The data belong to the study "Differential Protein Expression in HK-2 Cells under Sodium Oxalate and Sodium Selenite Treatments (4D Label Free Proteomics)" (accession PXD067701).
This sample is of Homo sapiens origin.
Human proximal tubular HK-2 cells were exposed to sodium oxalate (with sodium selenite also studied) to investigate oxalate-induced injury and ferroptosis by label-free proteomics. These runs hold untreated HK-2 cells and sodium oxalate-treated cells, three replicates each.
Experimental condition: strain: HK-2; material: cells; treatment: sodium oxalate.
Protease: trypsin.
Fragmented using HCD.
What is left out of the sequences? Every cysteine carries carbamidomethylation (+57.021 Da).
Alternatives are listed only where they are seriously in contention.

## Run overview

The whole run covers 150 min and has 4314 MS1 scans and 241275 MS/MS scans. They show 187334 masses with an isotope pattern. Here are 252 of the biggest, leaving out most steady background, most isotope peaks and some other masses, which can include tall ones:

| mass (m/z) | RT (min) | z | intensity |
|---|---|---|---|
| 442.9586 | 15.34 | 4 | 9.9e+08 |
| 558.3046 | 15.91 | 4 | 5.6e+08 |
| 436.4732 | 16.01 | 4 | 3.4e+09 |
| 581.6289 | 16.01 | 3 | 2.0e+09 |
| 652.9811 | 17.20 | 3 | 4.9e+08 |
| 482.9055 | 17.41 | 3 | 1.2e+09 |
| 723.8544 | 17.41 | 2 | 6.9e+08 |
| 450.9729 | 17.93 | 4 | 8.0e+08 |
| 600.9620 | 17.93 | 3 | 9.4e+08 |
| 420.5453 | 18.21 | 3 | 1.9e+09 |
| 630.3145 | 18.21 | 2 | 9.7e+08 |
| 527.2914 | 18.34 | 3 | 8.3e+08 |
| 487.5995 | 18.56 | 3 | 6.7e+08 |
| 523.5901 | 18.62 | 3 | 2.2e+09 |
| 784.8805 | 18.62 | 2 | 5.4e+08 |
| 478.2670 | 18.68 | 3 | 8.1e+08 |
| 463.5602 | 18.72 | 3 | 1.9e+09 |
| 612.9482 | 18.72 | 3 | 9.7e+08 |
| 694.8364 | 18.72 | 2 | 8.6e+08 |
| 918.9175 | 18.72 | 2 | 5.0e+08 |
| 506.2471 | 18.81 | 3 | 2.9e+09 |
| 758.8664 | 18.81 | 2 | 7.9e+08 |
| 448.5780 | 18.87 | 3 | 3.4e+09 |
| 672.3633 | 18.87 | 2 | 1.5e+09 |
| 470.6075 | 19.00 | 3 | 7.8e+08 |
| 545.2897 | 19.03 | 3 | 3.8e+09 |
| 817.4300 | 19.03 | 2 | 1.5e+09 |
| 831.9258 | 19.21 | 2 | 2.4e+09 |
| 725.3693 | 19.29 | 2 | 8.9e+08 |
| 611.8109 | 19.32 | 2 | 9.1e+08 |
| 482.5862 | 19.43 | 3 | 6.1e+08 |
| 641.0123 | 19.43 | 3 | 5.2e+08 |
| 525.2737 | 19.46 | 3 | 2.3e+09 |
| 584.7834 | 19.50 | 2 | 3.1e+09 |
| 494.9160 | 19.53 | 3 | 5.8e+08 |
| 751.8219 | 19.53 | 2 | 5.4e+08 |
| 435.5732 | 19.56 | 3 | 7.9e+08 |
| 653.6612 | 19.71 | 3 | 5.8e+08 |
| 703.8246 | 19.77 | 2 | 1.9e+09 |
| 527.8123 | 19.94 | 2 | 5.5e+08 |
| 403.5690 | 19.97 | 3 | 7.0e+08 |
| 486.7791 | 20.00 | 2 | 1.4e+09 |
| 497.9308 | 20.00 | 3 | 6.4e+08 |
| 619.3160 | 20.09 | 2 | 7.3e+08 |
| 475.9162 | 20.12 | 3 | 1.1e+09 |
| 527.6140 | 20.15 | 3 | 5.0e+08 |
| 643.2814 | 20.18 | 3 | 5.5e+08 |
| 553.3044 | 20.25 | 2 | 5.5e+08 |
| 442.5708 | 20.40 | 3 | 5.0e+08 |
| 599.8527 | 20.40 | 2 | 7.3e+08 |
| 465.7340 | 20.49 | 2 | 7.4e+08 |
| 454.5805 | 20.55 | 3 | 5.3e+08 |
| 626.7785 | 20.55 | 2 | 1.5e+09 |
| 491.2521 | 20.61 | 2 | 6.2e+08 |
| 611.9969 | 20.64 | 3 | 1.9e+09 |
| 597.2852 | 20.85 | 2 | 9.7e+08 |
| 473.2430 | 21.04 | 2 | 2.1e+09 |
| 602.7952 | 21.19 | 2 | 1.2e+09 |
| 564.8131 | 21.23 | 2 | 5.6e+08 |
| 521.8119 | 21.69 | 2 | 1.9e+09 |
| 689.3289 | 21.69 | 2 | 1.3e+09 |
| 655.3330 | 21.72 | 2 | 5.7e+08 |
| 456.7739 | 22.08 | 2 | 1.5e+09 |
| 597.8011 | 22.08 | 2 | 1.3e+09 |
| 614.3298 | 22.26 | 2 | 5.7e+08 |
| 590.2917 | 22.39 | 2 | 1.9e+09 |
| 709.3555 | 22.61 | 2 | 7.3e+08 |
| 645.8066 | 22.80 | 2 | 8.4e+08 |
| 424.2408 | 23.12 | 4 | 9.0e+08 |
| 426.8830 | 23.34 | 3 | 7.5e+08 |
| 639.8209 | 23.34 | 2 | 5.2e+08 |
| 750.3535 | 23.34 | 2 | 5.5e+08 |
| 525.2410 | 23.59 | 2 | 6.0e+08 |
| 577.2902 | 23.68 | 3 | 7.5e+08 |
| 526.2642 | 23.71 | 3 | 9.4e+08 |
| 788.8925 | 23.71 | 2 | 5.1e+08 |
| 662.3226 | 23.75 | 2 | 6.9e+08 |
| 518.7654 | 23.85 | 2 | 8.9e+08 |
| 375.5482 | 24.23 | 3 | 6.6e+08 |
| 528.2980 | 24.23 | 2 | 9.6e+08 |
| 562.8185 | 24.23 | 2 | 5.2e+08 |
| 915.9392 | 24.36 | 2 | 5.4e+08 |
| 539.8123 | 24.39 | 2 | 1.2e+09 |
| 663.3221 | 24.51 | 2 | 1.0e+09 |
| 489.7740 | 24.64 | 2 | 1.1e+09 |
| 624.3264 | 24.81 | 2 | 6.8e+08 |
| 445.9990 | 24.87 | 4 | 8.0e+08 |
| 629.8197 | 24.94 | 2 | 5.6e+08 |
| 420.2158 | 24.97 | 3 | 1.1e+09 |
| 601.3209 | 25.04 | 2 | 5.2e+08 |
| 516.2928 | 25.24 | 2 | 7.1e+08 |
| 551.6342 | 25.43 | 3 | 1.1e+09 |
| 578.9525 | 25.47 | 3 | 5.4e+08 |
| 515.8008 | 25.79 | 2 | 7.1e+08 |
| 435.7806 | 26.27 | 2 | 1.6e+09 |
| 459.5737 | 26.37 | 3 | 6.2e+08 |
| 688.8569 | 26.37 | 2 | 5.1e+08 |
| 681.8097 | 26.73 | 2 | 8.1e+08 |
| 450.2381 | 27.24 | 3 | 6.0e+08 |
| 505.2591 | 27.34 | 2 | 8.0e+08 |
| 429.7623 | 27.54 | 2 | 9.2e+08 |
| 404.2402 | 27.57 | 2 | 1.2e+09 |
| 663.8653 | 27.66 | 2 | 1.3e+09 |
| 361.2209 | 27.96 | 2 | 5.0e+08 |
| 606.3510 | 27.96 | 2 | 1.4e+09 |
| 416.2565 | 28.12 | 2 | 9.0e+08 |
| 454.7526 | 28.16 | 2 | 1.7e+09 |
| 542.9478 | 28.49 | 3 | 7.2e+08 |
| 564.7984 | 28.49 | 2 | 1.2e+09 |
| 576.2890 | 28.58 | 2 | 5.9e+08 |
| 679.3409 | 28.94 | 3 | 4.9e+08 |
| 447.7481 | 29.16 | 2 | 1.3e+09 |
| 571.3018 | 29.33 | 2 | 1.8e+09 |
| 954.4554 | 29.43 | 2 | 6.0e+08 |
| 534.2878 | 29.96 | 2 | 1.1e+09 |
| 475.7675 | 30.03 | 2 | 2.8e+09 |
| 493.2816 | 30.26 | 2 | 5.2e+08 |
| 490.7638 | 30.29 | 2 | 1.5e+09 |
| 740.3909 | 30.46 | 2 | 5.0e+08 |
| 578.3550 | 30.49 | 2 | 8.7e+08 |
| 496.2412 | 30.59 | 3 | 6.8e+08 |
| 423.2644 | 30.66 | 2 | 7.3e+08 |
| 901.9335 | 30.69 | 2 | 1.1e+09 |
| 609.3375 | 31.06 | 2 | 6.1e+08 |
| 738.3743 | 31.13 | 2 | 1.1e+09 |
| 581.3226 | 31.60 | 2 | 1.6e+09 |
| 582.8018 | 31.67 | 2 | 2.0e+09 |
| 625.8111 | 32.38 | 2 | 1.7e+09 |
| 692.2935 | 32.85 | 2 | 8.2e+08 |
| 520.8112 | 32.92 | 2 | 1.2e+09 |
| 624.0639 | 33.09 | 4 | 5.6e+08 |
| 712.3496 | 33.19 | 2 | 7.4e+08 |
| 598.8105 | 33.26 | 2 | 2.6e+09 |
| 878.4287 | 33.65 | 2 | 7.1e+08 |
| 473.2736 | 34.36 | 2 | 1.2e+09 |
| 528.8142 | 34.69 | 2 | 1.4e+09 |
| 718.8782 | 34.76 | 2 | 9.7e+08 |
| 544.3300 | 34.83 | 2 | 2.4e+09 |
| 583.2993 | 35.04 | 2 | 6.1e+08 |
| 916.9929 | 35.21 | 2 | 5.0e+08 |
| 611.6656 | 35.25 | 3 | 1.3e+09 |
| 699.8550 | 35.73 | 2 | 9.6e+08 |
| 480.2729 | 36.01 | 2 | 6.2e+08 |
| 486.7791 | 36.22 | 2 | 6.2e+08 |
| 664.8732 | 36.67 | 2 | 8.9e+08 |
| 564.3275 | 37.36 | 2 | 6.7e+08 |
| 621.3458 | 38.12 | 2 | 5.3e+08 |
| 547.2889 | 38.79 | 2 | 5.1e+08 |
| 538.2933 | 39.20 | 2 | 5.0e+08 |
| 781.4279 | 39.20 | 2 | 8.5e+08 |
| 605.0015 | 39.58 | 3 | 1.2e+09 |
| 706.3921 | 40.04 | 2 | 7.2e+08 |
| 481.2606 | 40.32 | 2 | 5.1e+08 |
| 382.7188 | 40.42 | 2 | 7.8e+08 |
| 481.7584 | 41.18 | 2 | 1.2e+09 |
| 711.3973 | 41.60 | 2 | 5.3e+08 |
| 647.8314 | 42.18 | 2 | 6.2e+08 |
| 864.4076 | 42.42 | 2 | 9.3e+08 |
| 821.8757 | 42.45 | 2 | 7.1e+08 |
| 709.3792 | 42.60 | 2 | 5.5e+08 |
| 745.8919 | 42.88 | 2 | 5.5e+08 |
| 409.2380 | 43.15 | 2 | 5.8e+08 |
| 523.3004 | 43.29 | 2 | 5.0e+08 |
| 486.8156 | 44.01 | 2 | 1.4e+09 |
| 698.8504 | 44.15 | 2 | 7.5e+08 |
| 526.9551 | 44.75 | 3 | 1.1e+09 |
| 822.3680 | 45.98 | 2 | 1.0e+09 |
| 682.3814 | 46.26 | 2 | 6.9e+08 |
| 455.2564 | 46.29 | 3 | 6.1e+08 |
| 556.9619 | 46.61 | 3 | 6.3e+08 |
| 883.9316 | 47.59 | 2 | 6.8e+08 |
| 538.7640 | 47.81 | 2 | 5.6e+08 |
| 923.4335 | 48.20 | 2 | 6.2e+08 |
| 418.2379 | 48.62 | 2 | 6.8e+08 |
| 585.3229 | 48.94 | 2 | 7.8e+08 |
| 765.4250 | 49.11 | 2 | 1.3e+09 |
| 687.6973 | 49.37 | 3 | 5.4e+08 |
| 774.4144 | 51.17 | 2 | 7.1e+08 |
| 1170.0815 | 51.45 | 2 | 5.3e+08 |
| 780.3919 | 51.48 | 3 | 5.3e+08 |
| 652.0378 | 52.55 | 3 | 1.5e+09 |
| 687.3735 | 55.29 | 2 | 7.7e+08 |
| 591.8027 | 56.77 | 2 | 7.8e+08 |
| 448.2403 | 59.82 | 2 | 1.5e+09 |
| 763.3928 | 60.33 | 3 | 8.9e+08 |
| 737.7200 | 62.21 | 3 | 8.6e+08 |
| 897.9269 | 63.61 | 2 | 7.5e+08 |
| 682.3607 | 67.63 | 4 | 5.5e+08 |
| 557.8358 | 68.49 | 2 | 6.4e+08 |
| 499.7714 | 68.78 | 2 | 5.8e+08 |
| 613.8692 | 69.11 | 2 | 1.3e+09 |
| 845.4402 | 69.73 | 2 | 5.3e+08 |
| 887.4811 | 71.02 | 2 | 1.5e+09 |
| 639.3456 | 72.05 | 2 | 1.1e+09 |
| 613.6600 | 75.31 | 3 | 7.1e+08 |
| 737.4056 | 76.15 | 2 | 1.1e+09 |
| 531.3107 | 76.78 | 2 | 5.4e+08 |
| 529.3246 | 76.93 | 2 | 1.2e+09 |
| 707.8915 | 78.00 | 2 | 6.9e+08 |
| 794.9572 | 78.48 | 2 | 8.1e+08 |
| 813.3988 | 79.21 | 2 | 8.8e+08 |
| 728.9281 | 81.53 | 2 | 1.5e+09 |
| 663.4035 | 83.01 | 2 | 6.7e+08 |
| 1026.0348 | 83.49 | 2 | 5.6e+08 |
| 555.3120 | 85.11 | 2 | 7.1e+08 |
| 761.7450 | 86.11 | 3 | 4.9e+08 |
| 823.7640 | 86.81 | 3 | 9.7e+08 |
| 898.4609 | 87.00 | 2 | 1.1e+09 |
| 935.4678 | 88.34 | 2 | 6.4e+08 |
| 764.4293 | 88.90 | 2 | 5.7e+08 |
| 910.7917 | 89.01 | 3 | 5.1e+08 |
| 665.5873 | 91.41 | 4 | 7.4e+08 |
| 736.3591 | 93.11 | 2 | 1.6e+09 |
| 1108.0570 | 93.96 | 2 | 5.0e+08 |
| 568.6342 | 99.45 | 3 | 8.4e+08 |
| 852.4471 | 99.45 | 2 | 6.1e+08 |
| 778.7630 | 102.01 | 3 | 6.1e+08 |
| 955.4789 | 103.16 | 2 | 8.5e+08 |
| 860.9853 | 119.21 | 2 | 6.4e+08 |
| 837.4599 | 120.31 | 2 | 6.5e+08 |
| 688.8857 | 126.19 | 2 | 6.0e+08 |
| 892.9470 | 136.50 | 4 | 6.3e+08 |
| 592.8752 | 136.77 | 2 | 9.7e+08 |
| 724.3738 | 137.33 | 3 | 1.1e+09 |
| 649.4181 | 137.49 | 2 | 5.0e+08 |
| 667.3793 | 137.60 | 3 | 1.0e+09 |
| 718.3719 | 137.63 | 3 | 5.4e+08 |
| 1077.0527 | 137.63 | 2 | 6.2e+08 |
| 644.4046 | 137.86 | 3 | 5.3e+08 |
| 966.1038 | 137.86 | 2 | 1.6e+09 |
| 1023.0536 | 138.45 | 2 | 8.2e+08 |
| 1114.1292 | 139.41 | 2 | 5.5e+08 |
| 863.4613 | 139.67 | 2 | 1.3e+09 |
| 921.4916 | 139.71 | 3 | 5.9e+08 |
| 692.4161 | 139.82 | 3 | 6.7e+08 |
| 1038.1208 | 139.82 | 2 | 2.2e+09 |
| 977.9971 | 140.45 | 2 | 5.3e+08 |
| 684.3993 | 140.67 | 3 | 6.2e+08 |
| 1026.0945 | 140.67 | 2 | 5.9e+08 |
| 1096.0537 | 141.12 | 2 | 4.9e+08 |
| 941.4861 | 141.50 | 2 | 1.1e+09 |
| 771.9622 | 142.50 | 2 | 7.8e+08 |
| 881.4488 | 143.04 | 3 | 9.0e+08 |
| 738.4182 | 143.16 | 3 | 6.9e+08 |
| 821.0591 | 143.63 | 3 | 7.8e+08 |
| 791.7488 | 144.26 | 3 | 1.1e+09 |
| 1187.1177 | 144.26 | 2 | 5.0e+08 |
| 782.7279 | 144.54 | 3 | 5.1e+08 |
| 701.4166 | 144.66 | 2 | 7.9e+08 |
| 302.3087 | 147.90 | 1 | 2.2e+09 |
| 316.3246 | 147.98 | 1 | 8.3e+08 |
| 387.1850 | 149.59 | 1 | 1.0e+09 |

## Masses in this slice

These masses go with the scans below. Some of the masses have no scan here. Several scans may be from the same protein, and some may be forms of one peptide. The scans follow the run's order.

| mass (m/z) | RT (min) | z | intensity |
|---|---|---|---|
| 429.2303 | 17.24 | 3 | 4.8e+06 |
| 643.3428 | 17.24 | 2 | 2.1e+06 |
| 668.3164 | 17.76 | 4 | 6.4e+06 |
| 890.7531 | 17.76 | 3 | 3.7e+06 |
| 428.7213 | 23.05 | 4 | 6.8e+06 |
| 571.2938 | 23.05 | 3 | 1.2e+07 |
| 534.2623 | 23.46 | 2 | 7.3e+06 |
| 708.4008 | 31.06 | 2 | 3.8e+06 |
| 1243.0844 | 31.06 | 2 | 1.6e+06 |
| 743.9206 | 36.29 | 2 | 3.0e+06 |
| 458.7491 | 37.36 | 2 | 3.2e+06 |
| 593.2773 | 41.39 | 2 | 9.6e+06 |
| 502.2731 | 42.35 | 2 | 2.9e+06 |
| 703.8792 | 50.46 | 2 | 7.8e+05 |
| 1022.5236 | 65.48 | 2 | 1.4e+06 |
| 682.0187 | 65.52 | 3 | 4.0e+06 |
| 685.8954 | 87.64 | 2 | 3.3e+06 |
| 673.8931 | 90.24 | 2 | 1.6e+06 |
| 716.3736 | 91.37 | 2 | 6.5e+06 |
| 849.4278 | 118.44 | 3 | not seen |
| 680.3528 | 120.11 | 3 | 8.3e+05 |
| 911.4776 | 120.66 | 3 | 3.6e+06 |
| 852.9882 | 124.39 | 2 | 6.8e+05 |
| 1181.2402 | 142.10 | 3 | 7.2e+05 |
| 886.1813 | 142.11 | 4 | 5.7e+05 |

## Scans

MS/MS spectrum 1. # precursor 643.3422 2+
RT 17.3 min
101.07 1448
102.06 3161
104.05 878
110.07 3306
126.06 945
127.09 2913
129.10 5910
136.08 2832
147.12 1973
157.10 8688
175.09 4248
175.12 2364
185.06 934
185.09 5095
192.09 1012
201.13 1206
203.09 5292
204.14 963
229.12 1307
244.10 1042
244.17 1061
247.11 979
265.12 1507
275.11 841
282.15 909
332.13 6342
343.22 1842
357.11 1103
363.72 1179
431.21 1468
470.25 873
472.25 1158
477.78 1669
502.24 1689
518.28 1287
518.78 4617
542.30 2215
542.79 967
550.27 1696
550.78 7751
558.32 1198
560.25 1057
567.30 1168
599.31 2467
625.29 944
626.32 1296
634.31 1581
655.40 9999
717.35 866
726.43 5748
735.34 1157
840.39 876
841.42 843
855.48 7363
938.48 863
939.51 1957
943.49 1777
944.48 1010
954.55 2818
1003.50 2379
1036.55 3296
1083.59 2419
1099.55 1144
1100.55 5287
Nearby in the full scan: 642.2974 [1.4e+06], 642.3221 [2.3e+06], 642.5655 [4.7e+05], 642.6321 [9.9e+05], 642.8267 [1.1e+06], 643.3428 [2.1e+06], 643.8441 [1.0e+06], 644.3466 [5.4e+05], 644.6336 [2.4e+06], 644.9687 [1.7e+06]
Peptide: AMEVEAPSKPAR
Conf.: 0.99
Protein: Uncharacterized protein C11orf98 (C11orf98, E9PRG8)
Peak labels:
175.12	y1
655.40	y6
726.43	y7
363.72	y7^2+
855.48	y8
954.55	y9
477.78	y9^2+
1083.59	y10
542.30	y10^2+
203.09	b2
332.13	b3
431.21	b4
599.31	y11-NH3^2+
175.09	a2
102.06	E immonium
104.05	M immonium

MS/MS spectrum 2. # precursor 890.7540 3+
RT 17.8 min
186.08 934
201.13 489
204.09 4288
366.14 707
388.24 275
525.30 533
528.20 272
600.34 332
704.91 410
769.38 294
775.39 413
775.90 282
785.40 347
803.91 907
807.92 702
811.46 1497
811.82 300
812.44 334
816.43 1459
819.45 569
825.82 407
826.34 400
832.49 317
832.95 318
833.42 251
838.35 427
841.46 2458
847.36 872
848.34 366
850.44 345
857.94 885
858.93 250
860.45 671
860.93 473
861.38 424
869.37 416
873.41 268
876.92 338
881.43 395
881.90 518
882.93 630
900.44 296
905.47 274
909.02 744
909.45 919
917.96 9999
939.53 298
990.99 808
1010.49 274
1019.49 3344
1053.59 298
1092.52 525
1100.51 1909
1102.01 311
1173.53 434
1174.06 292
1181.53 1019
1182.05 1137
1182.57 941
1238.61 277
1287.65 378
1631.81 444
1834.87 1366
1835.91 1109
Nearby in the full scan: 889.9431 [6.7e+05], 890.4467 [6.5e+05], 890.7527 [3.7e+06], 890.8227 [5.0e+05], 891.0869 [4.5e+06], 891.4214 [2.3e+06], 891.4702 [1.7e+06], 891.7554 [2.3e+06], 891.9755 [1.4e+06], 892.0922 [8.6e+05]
Peptide: DLGPTLANSTHHNVR plus an N-glycan near 1038 Da; its composition is open
Conf.: 0.90
Protein: Lysosomal acid glucosylceramidase (GBA1, P04062)
Peak labels:
388.24	y3
525.30	y4
850.44	y7
833.42	y7-NH3
201.13	a2
186.08	HexNAc-H2O
204.09	HexNAc
366.14	HexHexNAc
528.20	Hex2HexNAc
816.43	Y0^2+
917.96	Y1^2+
990.99	Y1+Fuc^2+
1019.49	Y2^2+
1092.52	Y2+Fuc^2+
1100.51	Y3^2+
1181.53	Y4^2+
1631.81	Y0
1834.87	Y1

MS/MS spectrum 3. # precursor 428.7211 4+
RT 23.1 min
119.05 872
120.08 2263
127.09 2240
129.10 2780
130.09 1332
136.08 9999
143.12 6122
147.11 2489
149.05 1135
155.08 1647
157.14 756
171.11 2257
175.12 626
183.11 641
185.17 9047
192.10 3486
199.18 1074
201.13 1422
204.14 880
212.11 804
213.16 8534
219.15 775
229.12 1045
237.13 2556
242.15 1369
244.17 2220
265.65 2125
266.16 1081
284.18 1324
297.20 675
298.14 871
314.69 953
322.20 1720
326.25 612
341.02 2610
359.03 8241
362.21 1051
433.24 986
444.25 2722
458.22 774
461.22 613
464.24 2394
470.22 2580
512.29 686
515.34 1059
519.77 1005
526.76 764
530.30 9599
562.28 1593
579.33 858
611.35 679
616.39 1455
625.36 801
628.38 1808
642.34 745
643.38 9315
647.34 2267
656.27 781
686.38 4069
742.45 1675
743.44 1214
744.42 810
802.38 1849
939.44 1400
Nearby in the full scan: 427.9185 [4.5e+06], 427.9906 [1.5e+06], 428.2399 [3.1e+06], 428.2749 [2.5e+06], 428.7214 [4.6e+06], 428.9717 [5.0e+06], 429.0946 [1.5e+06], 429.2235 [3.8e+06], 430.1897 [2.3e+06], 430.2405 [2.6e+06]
Peptide: YTGPGLAIHCMQVHK
Conf.: 0.99
Protein: BUB3-interacting and GLEBS motif-containing protein ZNF207 (ZNF207, O43670)
Peak labels:
147.11	y1
284.18	y2
642.34	y5
802.38	y6
939.44	y7
470.22	y7^2+
526.76	y8^2+
562.28	y9^2+
647.34	y11^2+
464.24	y12^3+
129.10	y1-H2O
130.09	y1-NH3
266.16	y2-H2O
237.13	a2
212.11	int. GPG
242.15	int. GLA
136.08	Y immonium

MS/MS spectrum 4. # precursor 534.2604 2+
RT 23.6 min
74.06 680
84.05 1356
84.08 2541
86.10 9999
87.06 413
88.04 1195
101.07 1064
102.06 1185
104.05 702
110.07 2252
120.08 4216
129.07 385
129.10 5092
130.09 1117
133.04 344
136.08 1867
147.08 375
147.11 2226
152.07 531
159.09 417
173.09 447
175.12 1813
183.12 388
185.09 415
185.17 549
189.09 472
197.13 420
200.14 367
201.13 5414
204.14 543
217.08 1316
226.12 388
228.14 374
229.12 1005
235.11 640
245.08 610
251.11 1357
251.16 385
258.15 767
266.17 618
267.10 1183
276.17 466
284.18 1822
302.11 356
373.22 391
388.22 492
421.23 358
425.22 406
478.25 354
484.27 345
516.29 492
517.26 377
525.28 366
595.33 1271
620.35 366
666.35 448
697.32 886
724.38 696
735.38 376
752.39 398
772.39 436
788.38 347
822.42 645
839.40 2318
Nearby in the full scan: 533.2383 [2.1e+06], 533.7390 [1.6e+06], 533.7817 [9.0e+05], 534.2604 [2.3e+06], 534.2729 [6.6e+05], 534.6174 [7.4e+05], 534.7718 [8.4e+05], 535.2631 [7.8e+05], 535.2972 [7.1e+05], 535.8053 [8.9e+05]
Peptide: DIDEGLYSR
Conf.: 0.40
Alternatives: anything else 0.60
Protein: Ubiquitin-like modifier-activating enzyme 1 (UBA1, P22314), if the peptide is right
Peak labels:
175.12	y1
425.22	y3
595.33	y5
724.38	y6
839.40	y7
229.12	b2
88.04	a1
201.13	a2
84.05	E-H2O immonium
86.10	L/I immonium
102.06	E immonium
136.08	Y immonium

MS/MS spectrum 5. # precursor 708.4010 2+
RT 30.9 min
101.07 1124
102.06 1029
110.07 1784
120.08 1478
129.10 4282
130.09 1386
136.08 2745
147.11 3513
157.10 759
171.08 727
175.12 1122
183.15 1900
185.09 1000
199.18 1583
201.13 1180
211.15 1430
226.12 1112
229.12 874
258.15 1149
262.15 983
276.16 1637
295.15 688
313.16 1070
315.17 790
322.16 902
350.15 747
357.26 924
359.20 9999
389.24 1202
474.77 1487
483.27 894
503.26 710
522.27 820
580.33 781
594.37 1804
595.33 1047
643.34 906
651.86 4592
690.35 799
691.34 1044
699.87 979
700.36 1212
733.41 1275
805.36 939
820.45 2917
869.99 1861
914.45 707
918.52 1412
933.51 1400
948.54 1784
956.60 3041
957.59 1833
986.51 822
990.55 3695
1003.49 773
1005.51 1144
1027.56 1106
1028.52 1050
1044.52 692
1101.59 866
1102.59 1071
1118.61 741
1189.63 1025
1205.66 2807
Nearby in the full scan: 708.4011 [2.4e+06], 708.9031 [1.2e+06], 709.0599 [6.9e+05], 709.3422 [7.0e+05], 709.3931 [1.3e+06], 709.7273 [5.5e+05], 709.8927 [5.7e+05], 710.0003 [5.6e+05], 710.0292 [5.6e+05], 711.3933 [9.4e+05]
Peptide: LPSQGLSSSAVLEK
Conf.: 0.99
Protein: Sphingosine-1-phosphate lyase 1 (SGPL1, O95470)
Peak labels:
276.16	y2
389.24	y3
733.41	y7
820.45	y8
990.55	y10
1118.61	y11
1205.66	y12
651.86	y13^2+
211.15	b2
483.27	b5
1027.56	b11
129.10	y1-H2O
130.09	y1-NH3
258.15	y2-H2O
1101.59	y11-NH3
643.34	y13-NH3^2+
183.15	a2
699.87	precursor-NH3^2+
101.07	Q immonium
102.06	E immonium
1102.59	y11-NH3 isotope

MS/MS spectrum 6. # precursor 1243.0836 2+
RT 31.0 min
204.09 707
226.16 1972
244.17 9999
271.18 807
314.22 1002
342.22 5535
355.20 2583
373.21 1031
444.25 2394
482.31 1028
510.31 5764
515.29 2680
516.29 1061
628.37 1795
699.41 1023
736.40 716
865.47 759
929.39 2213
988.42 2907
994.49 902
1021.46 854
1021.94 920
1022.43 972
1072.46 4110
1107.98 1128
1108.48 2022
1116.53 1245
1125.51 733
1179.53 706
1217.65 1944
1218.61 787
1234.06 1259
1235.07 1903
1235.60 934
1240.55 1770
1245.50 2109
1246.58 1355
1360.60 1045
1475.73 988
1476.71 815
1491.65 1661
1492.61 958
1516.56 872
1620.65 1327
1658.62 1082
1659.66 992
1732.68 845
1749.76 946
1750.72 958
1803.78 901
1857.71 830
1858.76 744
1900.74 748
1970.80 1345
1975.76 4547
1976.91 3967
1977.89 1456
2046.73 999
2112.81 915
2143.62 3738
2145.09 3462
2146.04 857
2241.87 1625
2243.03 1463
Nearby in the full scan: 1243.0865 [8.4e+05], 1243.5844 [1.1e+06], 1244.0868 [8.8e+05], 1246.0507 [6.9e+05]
Peptide: KAAAPAPEEEMDECEQALAAEPK
Conf.: 0.99
Protein: Elongation factor 1-gamma (EEF1G, P26641)
Peak labels:
244.17	y2
373.21	y3
444.25	y4
515.29	y5
628.37	y6
699.41	y7
1116.53	y10
1360.60	y12
1491.65	y13
1749.76	y15
988.42	y17^2+
1072.46	y19^2+
1107.98	y20^2+
271.18	b3
342.22	b4
510.31	b6
736.40	b8
994.49	b10
1125.51	b11
1240.55	b12
929.39	b17^2+
1021.46	b19^2+
355.20	y3-H2O
1732.68	y15-NH3
1108.48	b11-NH3
314.22	a4
482.31	a6
1234.06	precursor-H2O^2+

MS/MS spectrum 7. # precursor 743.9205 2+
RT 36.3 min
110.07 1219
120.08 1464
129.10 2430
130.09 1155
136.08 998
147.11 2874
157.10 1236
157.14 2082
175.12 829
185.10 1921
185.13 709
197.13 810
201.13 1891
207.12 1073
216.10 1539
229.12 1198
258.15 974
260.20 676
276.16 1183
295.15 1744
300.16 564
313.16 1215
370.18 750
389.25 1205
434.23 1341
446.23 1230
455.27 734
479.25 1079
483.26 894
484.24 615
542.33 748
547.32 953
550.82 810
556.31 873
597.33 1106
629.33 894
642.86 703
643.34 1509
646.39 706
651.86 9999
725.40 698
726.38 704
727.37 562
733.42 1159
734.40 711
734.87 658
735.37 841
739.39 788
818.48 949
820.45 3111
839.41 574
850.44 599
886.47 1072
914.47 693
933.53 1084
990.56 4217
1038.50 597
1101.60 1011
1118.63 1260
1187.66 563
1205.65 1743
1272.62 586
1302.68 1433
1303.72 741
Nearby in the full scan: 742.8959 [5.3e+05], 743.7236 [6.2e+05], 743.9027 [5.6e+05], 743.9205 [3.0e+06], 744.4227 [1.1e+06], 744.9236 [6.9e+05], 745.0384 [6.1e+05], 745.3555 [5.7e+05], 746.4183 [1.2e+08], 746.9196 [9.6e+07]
Against scan 5, the neutral mass is about 71.04 Da heavier. The peaks in common include that scan's y2, y3, y7, y8, y10, y11, y12 and y13^2+.
Peptide: ALPSQGLSSSAVLEK
Conf.: 0.99
Protein: Sphingosine-1-phosphate lyase 1 (SGPL1, O95470)
Peak labels:
147.11	y1
276.16	y2
389.25	y3
646.39	y6
733.42	y7
820.45	y8
933.53	y9
990.56	y10
1118.63	y11
1205.65	y12
1302.68	y13
651.86	y13^2+
185.13	b2
129.10	y1-H2O
130.09	y1-NH3
258.15	y2-H2O
542.33	y5-NH3
1101.60	y11-NH3
550.82	y11-H2O^2+
1187.66	y12-H2O
642.86	y13-H2O^2+
643.34	y13-NH3^2+
157.14	a2
157.10	int. PS-CO
185.10	int. PS
201.13	int. LS
216.10	int. SQ
370.18	int. PSQG
483.26	int. PSQGL

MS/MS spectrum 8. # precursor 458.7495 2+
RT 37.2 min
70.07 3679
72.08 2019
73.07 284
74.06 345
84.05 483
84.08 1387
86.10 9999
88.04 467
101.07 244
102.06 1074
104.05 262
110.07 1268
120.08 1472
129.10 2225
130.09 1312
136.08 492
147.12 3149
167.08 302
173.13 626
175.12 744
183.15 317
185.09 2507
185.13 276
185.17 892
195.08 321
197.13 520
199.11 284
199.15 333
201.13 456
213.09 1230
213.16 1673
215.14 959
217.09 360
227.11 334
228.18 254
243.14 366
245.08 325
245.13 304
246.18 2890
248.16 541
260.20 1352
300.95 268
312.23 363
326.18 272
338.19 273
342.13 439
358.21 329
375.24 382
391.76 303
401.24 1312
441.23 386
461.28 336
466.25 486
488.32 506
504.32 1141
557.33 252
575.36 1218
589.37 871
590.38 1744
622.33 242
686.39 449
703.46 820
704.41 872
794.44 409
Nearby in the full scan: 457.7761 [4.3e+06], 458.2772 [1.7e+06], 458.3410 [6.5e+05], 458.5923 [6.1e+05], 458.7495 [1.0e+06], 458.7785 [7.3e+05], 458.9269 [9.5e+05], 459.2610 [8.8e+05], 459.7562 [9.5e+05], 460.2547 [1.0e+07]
Peptide: DPEAPFLK
Conf.: 0.99
Protein: C-X-C motif chemokine 5 (CXCL5, P42830) (or a close relative)
Peak labels:
147.12	y1
260.20	y2
504.32	y4
575.36	y5
704.41	y6
401.24	y7^2+
213.09	b2
342.13	b3
129.10	y1-H2O
130.09	y1-NH3
686.39	y6-H2O
195.08	b2-H2O
88.04	a1
185.09	a2
199.11	int. PE-CO
227.11	int. PE
245.13	int. PF
70.07	P immonium
84.05	E-H2O immonium
84.08	K-NH3 immonium
86.10	L/I immonium
102.06	E immonium
120.08	F immonium

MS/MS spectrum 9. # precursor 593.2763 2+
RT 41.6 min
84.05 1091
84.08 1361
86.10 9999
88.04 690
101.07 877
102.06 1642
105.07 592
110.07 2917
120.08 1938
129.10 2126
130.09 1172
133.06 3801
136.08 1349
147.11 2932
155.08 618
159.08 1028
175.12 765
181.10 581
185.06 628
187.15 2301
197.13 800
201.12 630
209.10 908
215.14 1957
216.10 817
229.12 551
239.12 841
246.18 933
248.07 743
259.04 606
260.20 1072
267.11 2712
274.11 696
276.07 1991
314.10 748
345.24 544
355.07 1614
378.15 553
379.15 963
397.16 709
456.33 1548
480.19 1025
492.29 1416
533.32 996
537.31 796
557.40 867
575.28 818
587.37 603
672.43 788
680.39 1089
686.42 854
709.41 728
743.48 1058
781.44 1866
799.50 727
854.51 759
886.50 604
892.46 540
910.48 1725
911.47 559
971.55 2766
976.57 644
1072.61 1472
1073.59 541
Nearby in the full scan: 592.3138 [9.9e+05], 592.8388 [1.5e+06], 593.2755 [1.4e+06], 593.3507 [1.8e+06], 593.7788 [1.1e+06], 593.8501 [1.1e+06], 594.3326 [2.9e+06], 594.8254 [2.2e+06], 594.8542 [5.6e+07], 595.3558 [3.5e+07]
Peptide: DCETFGMVVK
Conf.: 0.99
Protein: Isoform 2 of Periphilin-1 (PPHLN1, Q8NEY8-2) (or a close relative)
Peak labels:
147.11	y1
246.18	y2
533.32	y5
680.39	y6
781.44	y7
910.48	y8
276.07	b2
129.10	y1-H2O
130.09	y1-NH3
88.04	a1
248.07	a2
84.05	E-H2O immonium
84.08	K-NH3 immonium
102.06	E immonium
120.08	F immonium

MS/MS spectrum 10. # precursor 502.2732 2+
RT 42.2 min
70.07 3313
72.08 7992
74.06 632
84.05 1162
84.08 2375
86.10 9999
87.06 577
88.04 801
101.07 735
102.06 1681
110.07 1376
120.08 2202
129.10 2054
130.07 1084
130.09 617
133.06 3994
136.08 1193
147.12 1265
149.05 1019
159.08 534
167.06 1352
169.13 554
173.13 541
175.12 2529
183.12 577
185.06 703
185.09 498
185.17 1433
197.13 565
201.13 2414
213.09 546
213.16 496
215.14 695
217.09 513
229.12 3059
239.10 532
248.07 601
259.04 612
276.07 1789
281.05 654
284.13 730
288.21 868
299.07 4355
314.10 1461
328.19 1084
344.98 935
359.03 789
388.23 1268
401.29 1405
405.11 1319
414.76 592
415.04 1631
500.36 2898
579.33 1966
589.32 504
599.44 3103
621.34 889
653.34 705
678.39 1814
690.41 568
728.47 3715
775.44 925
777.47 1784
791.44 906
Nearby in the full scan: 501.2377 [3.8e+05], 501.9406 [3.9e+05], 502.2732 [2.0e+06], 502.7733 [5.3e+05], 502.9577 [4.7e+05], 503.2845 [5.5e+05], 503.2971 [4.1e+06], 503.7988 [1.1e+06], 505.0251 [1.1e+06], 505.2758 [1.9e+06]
Peptide: DCEVVLLR
Conf.: 0.99
Protein: Polyamine-transporting ATPase 13A3 (ATP13A3, Q9H7F0)
Peak labels:
175.12	y1
288.21	y2
401.29	y3
500.36	y4
599.44	y5
728.47	y6
276.07	b2
405.11	b3
88.04	a1
248.07	a2
328.19	int. EVV
72.08	V immonium
84.05	E-H2O immonium
86.10	L/I immonium
102.06	E immonium

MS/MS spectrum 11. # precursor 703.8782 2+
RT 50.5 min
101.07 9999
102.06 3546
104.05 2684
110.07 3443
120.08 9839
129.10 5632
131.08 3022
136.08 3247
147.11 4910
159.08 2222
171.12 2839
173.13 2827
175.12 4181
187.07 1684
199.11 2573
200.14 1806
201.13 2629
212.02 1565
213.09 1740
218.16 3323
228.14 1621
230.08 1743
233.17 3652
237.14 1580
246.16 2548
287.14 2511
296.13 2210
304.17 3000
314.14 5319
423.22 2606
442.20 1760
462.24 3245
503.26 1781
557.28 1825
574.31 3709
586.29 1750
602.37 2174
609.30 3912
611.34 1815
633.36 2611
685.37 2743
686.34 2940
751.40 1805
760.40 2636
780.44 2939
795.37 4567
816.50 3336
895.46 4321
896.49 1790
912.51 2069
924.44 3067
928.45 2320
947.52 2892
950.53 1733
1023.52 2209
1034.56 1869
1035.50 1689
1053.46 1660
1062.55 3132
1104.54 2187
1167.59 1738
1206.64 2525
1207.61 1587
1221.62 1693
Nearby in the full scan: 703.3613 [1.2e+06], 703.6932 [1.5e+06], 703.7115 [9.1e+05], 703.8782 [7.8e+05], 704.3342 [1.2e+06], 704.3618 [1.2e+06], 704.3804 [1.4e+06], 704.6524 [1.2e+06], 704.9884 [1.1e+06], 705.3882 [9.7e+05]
Peptide: VTGDSMLTAVSVAR
Conf.: 0.75
Alternatives: anything else 0.25
Protein: Polyamine-transporting ATPase 13A3 (ATP13A3, Q9H7F0), if the peptide is right
Peak labels:
175.12	y1
246.16	y2
602.37	y6
816.50	y8
1034.56	y10
1206.64	y12
201.13	b2
442.20	b5-H2O
173.13	a2
104.05	M immonium

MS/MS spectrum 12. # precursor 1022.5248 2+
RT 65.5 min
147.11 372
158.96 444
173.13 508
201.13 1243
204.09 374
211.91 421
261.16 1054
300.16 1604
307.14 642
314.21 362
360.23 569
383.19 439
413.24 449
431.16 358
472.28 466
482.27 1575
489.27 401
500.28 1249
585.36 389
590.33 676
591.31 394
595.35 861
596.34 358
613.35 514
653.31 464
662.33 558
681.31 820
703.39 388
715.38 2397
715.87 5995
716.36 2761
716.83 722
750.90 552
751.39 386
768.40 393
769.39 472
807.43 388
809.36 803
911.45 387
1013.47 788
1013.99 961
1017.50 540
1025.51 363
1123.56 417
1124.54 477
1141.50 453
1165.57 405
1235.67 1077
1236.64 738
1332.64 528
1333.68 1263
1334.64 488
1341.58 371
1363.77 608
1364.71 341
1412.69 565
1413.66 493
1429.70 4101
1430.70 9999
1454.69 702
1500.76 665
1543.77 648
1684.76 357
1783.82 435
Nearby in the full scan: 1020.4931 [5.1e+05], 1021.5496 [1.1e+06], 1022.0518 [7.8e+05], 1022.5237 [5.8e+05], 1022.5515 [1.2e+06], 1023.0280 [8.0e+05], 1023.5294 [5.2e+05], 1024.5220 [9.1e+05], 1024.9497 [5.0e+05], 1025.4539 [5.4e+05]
Peptide: SGGGGDIHQGFQSLLTEVNK
Conf.: 0.99
Protein: Serpin B6 (SERPINB6, P35237)
Peak labels:
147.11	y1
261.16	y2
360.23	y3
489.27	y4
703.39	y6
1235.67	y11
1500.76	y13
750.90	y13^2+
807.43	y14^2+
431.16	b6
681.31	b8
809.36	b9
1141.50	b12
1454.69	b15
1684.76	b17
1013.99	precursor-NH3^2+

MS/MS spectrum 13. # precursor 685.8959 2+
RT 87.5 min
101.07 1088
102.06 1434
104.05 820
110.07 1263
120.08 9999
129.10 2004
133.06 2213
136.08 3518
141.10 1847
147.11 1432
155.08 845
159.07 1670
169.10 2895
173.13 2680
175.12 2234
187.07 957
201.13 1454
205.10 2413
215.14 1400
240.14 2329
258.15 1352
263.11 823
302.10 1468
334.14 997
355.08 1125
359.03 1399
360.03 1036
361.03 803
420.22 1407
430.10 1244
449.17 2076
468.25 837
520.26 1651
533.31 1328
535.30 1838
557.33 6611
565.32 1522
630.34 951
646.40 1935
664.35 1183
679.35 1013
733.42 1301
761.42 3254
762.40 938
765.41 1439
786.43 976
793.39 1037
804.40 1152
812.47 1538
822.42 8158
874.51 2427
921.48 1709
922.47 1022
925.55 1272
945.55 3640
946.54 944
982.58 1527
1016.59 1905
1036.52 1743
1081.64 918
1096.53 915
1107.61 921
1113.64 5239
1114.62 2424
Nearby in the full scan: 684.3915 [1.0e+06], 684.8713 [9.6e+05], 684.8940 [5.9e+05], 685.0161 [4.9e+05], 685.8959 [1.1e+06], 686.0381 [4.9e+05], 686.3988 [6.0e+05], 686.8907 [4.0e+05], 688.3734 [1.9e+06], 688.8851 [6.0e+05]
Peptide: TGVPAALDLITSGR
Conf.: 0.99
Protein: Peroxisomal bifunctional enzyme (EHHADH, Q08426)
Peak labels:
175.12	y1
420.22	y4
533.31	y5
646.40	y6
761.42	y7
874.51	y8
945.55	y9
1016.59	y10
1113.64	y11
557.33	y11^2+
159.07	b2
258.15	b3
240.14	b3-H2O
468.25	int. PAALD

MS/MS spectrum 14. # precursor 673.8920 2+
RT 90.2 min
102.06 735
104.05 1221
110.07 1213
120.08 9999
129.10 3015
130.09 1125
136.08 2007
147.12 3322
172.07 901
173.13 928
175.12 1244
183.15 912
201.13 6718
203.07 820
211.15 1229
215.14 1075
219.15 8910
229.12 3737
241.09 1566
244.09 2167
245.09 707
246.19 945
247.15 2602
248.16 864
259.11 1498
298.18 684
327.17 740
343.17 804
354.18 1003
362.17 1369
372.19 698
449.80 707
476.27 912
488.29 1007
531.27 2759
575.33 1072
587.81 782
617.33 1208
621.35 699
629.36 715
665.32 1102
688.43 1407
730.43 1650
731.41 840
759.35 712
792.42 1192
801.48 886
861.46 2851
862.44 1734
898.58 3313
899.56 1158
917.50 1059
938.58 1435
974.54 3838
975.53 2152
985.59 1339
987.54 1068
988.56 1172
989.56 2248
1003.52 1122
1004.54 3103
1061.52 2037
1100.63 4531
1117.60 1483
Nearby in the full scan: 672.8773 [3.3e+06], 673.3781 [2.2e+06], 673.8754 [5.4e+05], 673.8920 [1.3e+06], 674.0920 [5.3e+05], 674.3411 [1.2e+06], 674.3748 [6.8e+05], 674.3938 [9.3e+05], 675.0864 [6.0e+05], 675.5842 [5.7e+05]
Peptide: FVDSPIIVDITK
Conf.: 0.99
Protein: Lysosomal acid glucosylceramidase (GBA1, P04062)
Peak labels:
147.12	y1
248.16	y2
476.27	y4
575.33	y5
688.43	y6
898.58	y8
985.59	y9
1100.63	y10
247.15	b2
362.17	b3
129.10	y1-H2O
130.09	y1-NH3
219.15	a2
120.08	F immonium

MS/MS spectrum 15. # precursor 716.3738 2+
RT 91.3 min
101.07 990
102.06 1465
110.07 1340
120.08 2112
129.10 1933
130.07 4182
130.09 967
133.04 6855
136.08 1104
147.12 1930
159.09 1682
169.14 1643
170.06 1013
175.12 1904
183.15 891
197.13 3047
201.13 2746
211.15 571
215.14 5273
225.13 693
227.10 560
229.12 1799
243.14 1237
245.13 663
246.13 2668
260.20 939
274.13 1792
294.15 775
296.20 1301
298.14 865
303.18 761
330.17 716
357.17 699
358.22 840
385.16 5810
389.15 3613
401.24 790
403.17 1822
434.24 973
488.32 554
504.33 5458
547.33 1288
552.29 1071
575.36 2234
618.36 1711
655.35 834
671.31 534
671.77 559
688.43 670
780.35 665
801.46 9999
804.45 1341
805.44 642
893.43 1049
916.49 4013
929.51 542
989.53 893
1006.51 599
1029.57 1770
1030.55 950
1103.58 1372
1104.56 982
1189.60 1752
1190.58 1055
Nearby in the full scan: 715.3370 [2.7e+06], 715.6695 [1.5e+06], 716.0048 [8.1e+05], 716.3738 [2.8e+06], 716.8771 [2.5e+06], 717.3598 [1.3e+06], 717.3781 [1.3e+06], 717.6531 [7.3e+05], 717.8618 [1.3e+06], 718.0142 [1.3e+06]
Against scan 8, this peptide measures about 515.25 Da heavier. Recurring here: scan 8's y1, y2, y4, y5 and y7^2+.
Peptide: EICLDPEAPFLK
Conf.: 0.99
Protein: C-X-C motif chemokine 5 (CXCL5, P42830)
Peak labels:
147.12	y1
260.20	y2
504.33	y4
575.36	y5
801.46	y7
401.24	y7^2+
916.49	y8
1029.57	y9
1189.60	y10
403.17	b3
129.10	y1-H2O
130.09	y1-NH3
225.13	b2-H2O
385.16	b3-H2O
102.06	a1
215.14	a2
201.13	int. LD-CO
227.10	int. PE
229.12	int. LD
245.13	int. PF
274.13	int. IC
298.14	int. PEA
358.22	int. PFL
389.15	int. CLD
655.35	int. PEAPFL
120.08	F immonium
133.04	C(cam) immonium

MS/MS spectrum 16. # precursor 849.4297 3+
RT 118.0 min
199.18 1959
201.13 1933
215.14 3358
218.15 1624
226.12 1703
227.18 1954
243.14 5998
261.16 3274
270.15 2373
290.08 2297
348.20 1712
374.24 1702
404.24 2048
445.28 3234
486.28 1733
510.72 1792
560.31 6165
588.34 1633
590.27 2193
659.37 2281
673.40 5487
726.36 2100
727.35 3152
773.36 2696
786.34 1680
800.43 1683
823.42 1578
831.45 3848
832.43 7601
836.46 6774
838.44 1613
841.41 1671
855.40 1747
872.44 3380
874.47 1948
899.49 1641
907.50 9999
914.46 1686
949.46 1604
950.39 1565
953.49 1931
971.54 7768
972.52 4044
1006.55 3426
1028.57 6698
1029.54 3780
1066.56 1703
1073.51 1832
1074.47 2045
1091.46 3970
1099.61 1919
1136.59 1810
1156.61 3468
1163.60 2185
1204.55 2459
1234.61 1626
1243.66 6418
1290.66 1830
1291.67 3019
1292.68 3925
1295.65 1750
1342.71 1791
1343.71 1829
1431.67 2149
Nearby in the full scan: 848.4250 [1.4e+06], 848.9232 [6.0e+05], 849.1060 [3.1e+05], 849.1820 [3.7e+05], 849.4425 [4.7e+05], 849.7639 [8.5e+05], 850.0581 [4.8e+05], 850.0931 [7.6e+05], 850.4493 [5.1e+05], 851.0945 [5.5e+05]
Peptide: EDCPGLNYAALVSGAGPSQAALWAK
Conf.: 0.90
Protein: Nicotinate-nucleotide pyrophosphorylase [carboxylating] (QPRT, Q15274)
Peak labels:
218.15	y2
404.24	y3
874.47	y8
971.54	y9
486.28	y9^2+
1028.57	y10
1099.61	y11
1156.61	y12
1243.66	y13
1342.71	y14
1091.46	b10
1204.55	b11
201.13	y2-NH3
226.12	int. AGP
1343.71	y14 isotope

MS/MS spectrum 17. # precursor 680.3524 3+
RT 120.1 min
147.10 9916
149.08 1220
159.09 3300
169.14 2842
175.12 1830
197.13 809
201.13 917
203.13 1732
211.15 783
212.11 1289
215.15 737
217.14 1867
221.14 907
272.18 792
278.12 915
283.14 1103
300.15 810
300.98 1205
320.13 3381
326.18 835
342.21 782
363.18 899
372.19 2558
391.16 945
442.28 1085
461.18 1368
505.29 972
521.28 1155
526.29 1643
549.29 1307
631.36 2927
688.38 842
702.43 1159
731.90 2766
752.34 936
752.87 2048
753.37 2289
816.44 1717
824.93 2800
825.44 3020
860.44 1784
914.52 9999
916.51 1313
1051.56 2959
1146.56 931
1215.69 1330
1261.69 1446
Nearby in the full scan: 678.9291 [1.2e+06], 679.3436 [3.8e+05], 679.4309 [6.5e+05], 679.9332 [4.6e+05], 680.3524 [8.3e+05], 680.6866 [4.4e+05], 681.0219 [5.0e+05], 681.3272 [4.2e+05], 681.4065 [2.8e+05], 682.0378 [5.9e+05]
Peptide: GDFAWSNPLHPDIFPGLR
Conf.: 0.99
Protein: Sphingosine-1-phosphate lyase 1 (SGPL1, O95470)
Peak labels:
175.12	y1
442.28	y4
702.43	y6
914.52	y8
1051.56	y9
526.29	y9^2+
1261.69	y11
631.36	y11^2+
688.38	y12^2+
731.90	y13^2+
824.93	y14^2+
860.44	y15^2+
320.13	b3
391.16	b4
211.15	int. PL
159.09	W immonium

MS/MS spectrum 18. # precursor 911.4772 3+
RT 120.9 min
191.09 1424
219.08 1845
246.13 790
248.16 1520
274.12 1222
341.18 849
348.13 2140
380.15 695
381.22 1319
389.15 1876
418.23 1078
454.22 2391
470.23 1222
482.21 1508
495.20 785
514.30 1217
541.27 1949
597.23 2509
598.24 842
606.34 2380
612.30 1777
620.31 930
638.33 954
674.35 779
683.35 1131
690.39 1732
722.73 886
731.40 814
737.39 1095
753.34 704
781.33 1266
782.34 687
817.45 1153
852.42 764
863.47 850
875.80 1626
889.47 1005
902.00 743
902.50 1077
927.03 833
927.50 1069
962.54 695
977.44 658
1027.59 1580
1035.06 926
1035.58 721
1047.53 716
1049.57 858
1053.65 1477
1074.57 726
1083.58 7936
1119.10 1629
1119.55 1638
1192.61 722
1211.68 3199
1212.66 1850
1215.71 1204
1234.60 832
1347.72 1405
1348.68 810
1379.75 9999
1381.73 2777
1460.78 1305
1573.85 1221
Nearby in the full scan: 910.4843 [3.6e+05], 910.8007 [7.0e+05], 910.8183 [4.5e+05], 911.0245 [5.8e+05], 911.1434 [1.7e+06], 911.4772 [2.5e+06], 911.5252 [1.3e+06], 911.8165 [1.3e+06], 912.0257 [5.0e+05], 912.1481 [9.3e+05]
Peptide: SMEFAPSEGAGTQDAAKPLEVLLLEK with an M+1 precursor
Conf.: 0.45
Alternatives: anything else 0.55
Protein: Homeobox protein cut-like 1 (CUX1, P39880), if the peptide is right
Peak labels:
1053.65	y9
927.03	y18^2+
1035.06	y20^2+
1083.58	y21^2+
1119.10	y22^2+
219.08	b2
348.13	b3
495.20	b4
1074.57	y21-H2O^2+
191.09	a2

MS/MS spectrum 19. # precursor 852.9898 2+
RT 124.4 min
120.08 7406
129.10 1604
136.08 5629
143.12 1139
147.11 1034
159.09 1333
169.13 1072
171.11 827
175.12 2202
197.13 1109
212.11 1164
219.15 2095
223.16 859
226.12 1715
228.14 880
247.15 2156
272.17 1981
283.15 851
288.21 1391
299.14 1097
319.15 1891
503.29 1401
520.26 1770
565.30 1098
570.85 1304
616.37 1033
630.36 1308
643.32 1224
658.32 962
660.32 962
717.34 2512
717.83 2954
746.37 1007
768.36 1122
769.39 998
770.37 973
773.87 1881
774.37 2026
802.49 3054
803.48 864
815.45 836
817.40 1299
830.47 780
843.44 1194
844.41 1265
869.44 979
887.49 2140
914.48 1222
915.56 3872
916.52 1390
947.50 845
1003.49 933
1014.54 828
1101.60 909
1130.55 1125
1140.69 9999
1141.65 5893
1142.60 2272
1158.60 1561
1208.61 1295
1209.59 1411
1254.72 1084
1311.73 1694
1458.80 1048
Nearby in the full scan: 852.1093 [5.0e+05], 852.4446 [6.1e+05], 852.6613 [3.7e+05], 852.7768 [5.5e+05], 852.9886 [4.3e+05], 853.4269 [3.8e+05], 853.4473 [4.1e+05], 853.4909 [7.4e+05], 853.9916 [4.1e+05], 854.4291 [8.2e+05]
Peptide: FVFGNPQLSVIALGSR
Conf.: 0.99
Protein: Sphingosine-1-phosphate lyase 1 (SGPL1, O95470)
Peak labels:
175.12	y1
503.29	y5
616.37	y6
802.49	y8
915.56	y9
1140.69	y11
570.85	y11^2+
1254.72	y12
1311.73	y13
1458.80	y14
247.15	b2
219.15	a2
120.08	F immonium

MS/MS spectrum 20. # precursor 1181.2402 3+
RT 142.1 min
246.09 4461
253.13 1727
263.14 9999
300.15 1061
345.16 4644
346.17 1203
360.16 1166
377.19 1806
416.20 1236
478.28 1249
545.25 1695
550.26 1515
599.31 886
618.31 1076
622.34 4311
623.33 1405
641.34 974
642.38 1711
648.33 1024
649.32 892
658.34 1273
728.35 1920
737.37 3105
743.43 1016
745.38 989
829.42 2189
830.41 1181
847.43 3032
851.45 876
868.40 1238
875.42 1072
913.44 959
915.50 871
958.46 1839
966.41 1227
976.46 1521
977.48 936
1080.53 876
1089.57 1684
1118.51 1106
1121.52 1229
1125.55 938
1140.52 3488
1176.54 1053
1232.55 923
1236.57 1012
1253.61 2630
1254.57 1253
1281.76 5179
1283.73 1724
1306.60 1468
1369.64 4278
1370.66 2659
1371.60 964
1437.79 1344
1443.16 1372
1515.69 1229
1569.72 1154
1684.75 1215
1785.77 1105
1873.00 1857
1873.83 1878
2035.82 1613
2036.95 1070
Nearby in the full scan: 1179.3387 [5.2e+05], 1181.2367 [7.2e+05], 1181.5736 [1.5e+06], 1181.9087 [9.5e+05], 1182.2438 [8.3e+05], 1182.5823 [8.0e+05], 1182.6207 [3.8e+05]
Peptide: NMVAELSSVFLDSLYSTDTVTQGSQMN[Deamidated]GSPKPH
Conf.: 0.90
Protein: Sphingosine-1-phosphate lyase 1 (SGPL1, O95470)
Peak labels:
253.13	y2
478.28	y4
622.34	y6
737.37	y7
868.40	y8
1140.52	y11
1369.64	y13
1569.72	y15
1684.75	y16
1118.51	y21^2+
1232.55	y23^2+
246.09	b2
345.16	b3
416.20	b4
545.25	b5
658.34	b6
913.44	b9-H2O

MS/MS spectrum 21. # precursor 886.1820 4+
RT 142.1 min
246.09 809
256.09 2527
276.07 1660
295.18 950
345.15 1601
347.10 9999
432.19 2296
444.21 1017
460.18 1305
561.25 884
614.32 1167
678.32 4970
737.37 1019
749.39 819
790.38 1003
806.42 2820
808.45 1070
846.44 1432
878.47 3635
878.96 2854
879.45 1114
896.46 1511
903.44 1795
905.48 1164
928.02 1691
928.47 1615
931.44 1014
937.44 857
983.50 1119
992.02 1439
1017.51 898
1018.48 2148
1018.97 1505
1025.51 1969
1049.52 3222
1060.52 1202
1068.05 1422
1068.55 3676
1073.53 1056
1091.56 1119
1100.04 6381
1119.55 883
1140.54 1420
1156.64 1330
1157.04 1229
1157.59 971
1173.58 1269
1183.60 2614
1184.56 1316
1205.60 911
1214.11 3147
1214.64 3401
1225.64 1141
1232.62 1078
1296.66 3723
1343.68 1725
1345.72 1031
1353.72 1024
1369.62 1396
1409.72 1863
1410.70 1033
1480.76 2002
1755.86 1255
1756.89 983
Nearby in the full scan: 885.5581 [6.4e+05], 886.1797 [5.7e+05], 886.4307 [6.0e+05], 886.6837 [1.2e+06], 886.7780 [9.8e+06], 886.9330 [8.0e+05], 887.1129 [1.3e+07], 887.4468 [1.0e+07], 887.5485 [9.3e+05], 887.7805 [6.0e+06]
Same neutral mass and time as scan 20, whose b2, b3, y7, y11 and y13 are here too. So this is probably the same peptide, although on its own this scan gives no match.
Peptide: unassigned

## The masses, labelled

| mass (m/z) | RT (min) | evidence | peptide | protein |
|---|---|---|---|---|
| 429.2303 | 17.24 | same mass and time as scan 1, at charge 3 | AMEVEAPSKPAR | C11orf98 |
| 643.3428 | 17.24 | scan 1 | AMEVEAPSKPAR | C11orf98 |
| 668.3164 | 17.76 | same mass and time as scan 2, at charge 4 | DLGPTLANSTHHNVR carrying about 1038 Da of N-glycan of unsettled composition | GBA1 |
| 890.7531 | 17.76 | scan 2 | DLGPTLANSTHHNVR, glycosylated (about 1038 Da of glycan, composition uncertain) | GBA1 |
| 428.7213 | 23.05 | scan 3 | YTGPGLAIHCMQVHK | ZNF207 |
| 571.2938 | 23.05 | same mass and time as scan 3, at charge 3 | YTGPGLAIHCMQVHK | ZNF207 |
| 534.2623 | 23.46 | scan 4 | DIDEGLYSR (only a guess) | UBA1, if the peptide is right |
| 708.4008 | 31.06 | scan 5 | LPSQGLSSSAVLEK | SGPL1 |
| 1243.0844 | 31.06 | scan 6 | KAAAPAPEEEMDECEQALAAEPK | EEF1G |
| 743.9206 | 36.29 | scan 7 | ALPSQGLSSSAVLEK | SGPL1 |
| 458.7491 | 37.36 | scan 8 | DPEAPFLK | CXCL5 (or a close relative) |
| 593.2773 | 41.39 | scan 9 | DCETFGMVVK | PPHLN1 (or a close relative) |
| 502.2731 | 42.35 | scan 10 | DCEVVLLR | ATP13A3 |
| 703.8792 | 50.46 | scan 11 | VTGDSMLTAVSVAR (uncertain) | ATP13A3, if the peptide is right |
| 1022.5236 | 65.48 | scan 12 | SGGGGDIHQGFQSLLTEVNK | SERPINB6 |
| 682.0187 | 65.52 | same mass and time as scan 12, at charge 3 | SGGGGDIHQGFQSLLTEVNK | SERPINB6 |
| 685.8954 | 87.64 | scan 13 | TGVPAALDLITSGR | EHHADH |
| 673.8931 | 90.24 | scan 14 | FVDSPIIVDITK | GBA1 |
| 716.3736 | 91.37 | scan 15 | EICLDPEAPFLK | CXCL5 |
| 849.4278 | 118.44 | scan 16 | EDCPGLNYAALVSGAGPSQAALWAK | QPRT |
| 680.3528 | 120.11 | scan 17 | GDFAWSNPLHPDIFPGLR | SGPL1 |
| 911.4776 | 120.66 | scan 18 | SMEFAPSEGAGTQDAAKPLEVLLLEK with an M+1 precursor (only a guess) | CUX1, if the peptide is right |
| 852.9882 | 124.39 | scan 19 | FVFGNPQLSVIALGSR | SGPL1 |
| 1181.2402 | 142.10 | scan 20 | NMVAELSSVFLDSLYSTDTVTQGSQMN[Deamidated]GSPKPH | SGPL1 |
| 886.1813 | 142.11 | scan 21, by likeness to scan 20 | NMVAELSSVFLDSLYSTDTVTQGSQMN[Deamidated]GSPKPH | SGPL1 |

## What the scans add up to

- Scans 2 and 14: 2 peptides of Lysosomal acid glucosylceramidase (GBA1, P04062). These scans cover residues 302-316 and 436-447 of its 536 residues.
- Scans 5, 7, 17, 19 and 20: 5 peptides of Sphingosine-1-phosphate lyase 1 (SGPL1, O95470). These scans cover residues 115-129, 165-182, 441-456 and 536-568 of its 568 residues.
- Scans 8 and 15: 2 peptides of C-X-C motif chemokine 5 (CXCL5, P42830). These scans cover residues 89-100 of its 114 residues. 1 of the peptides could also come from a close relative.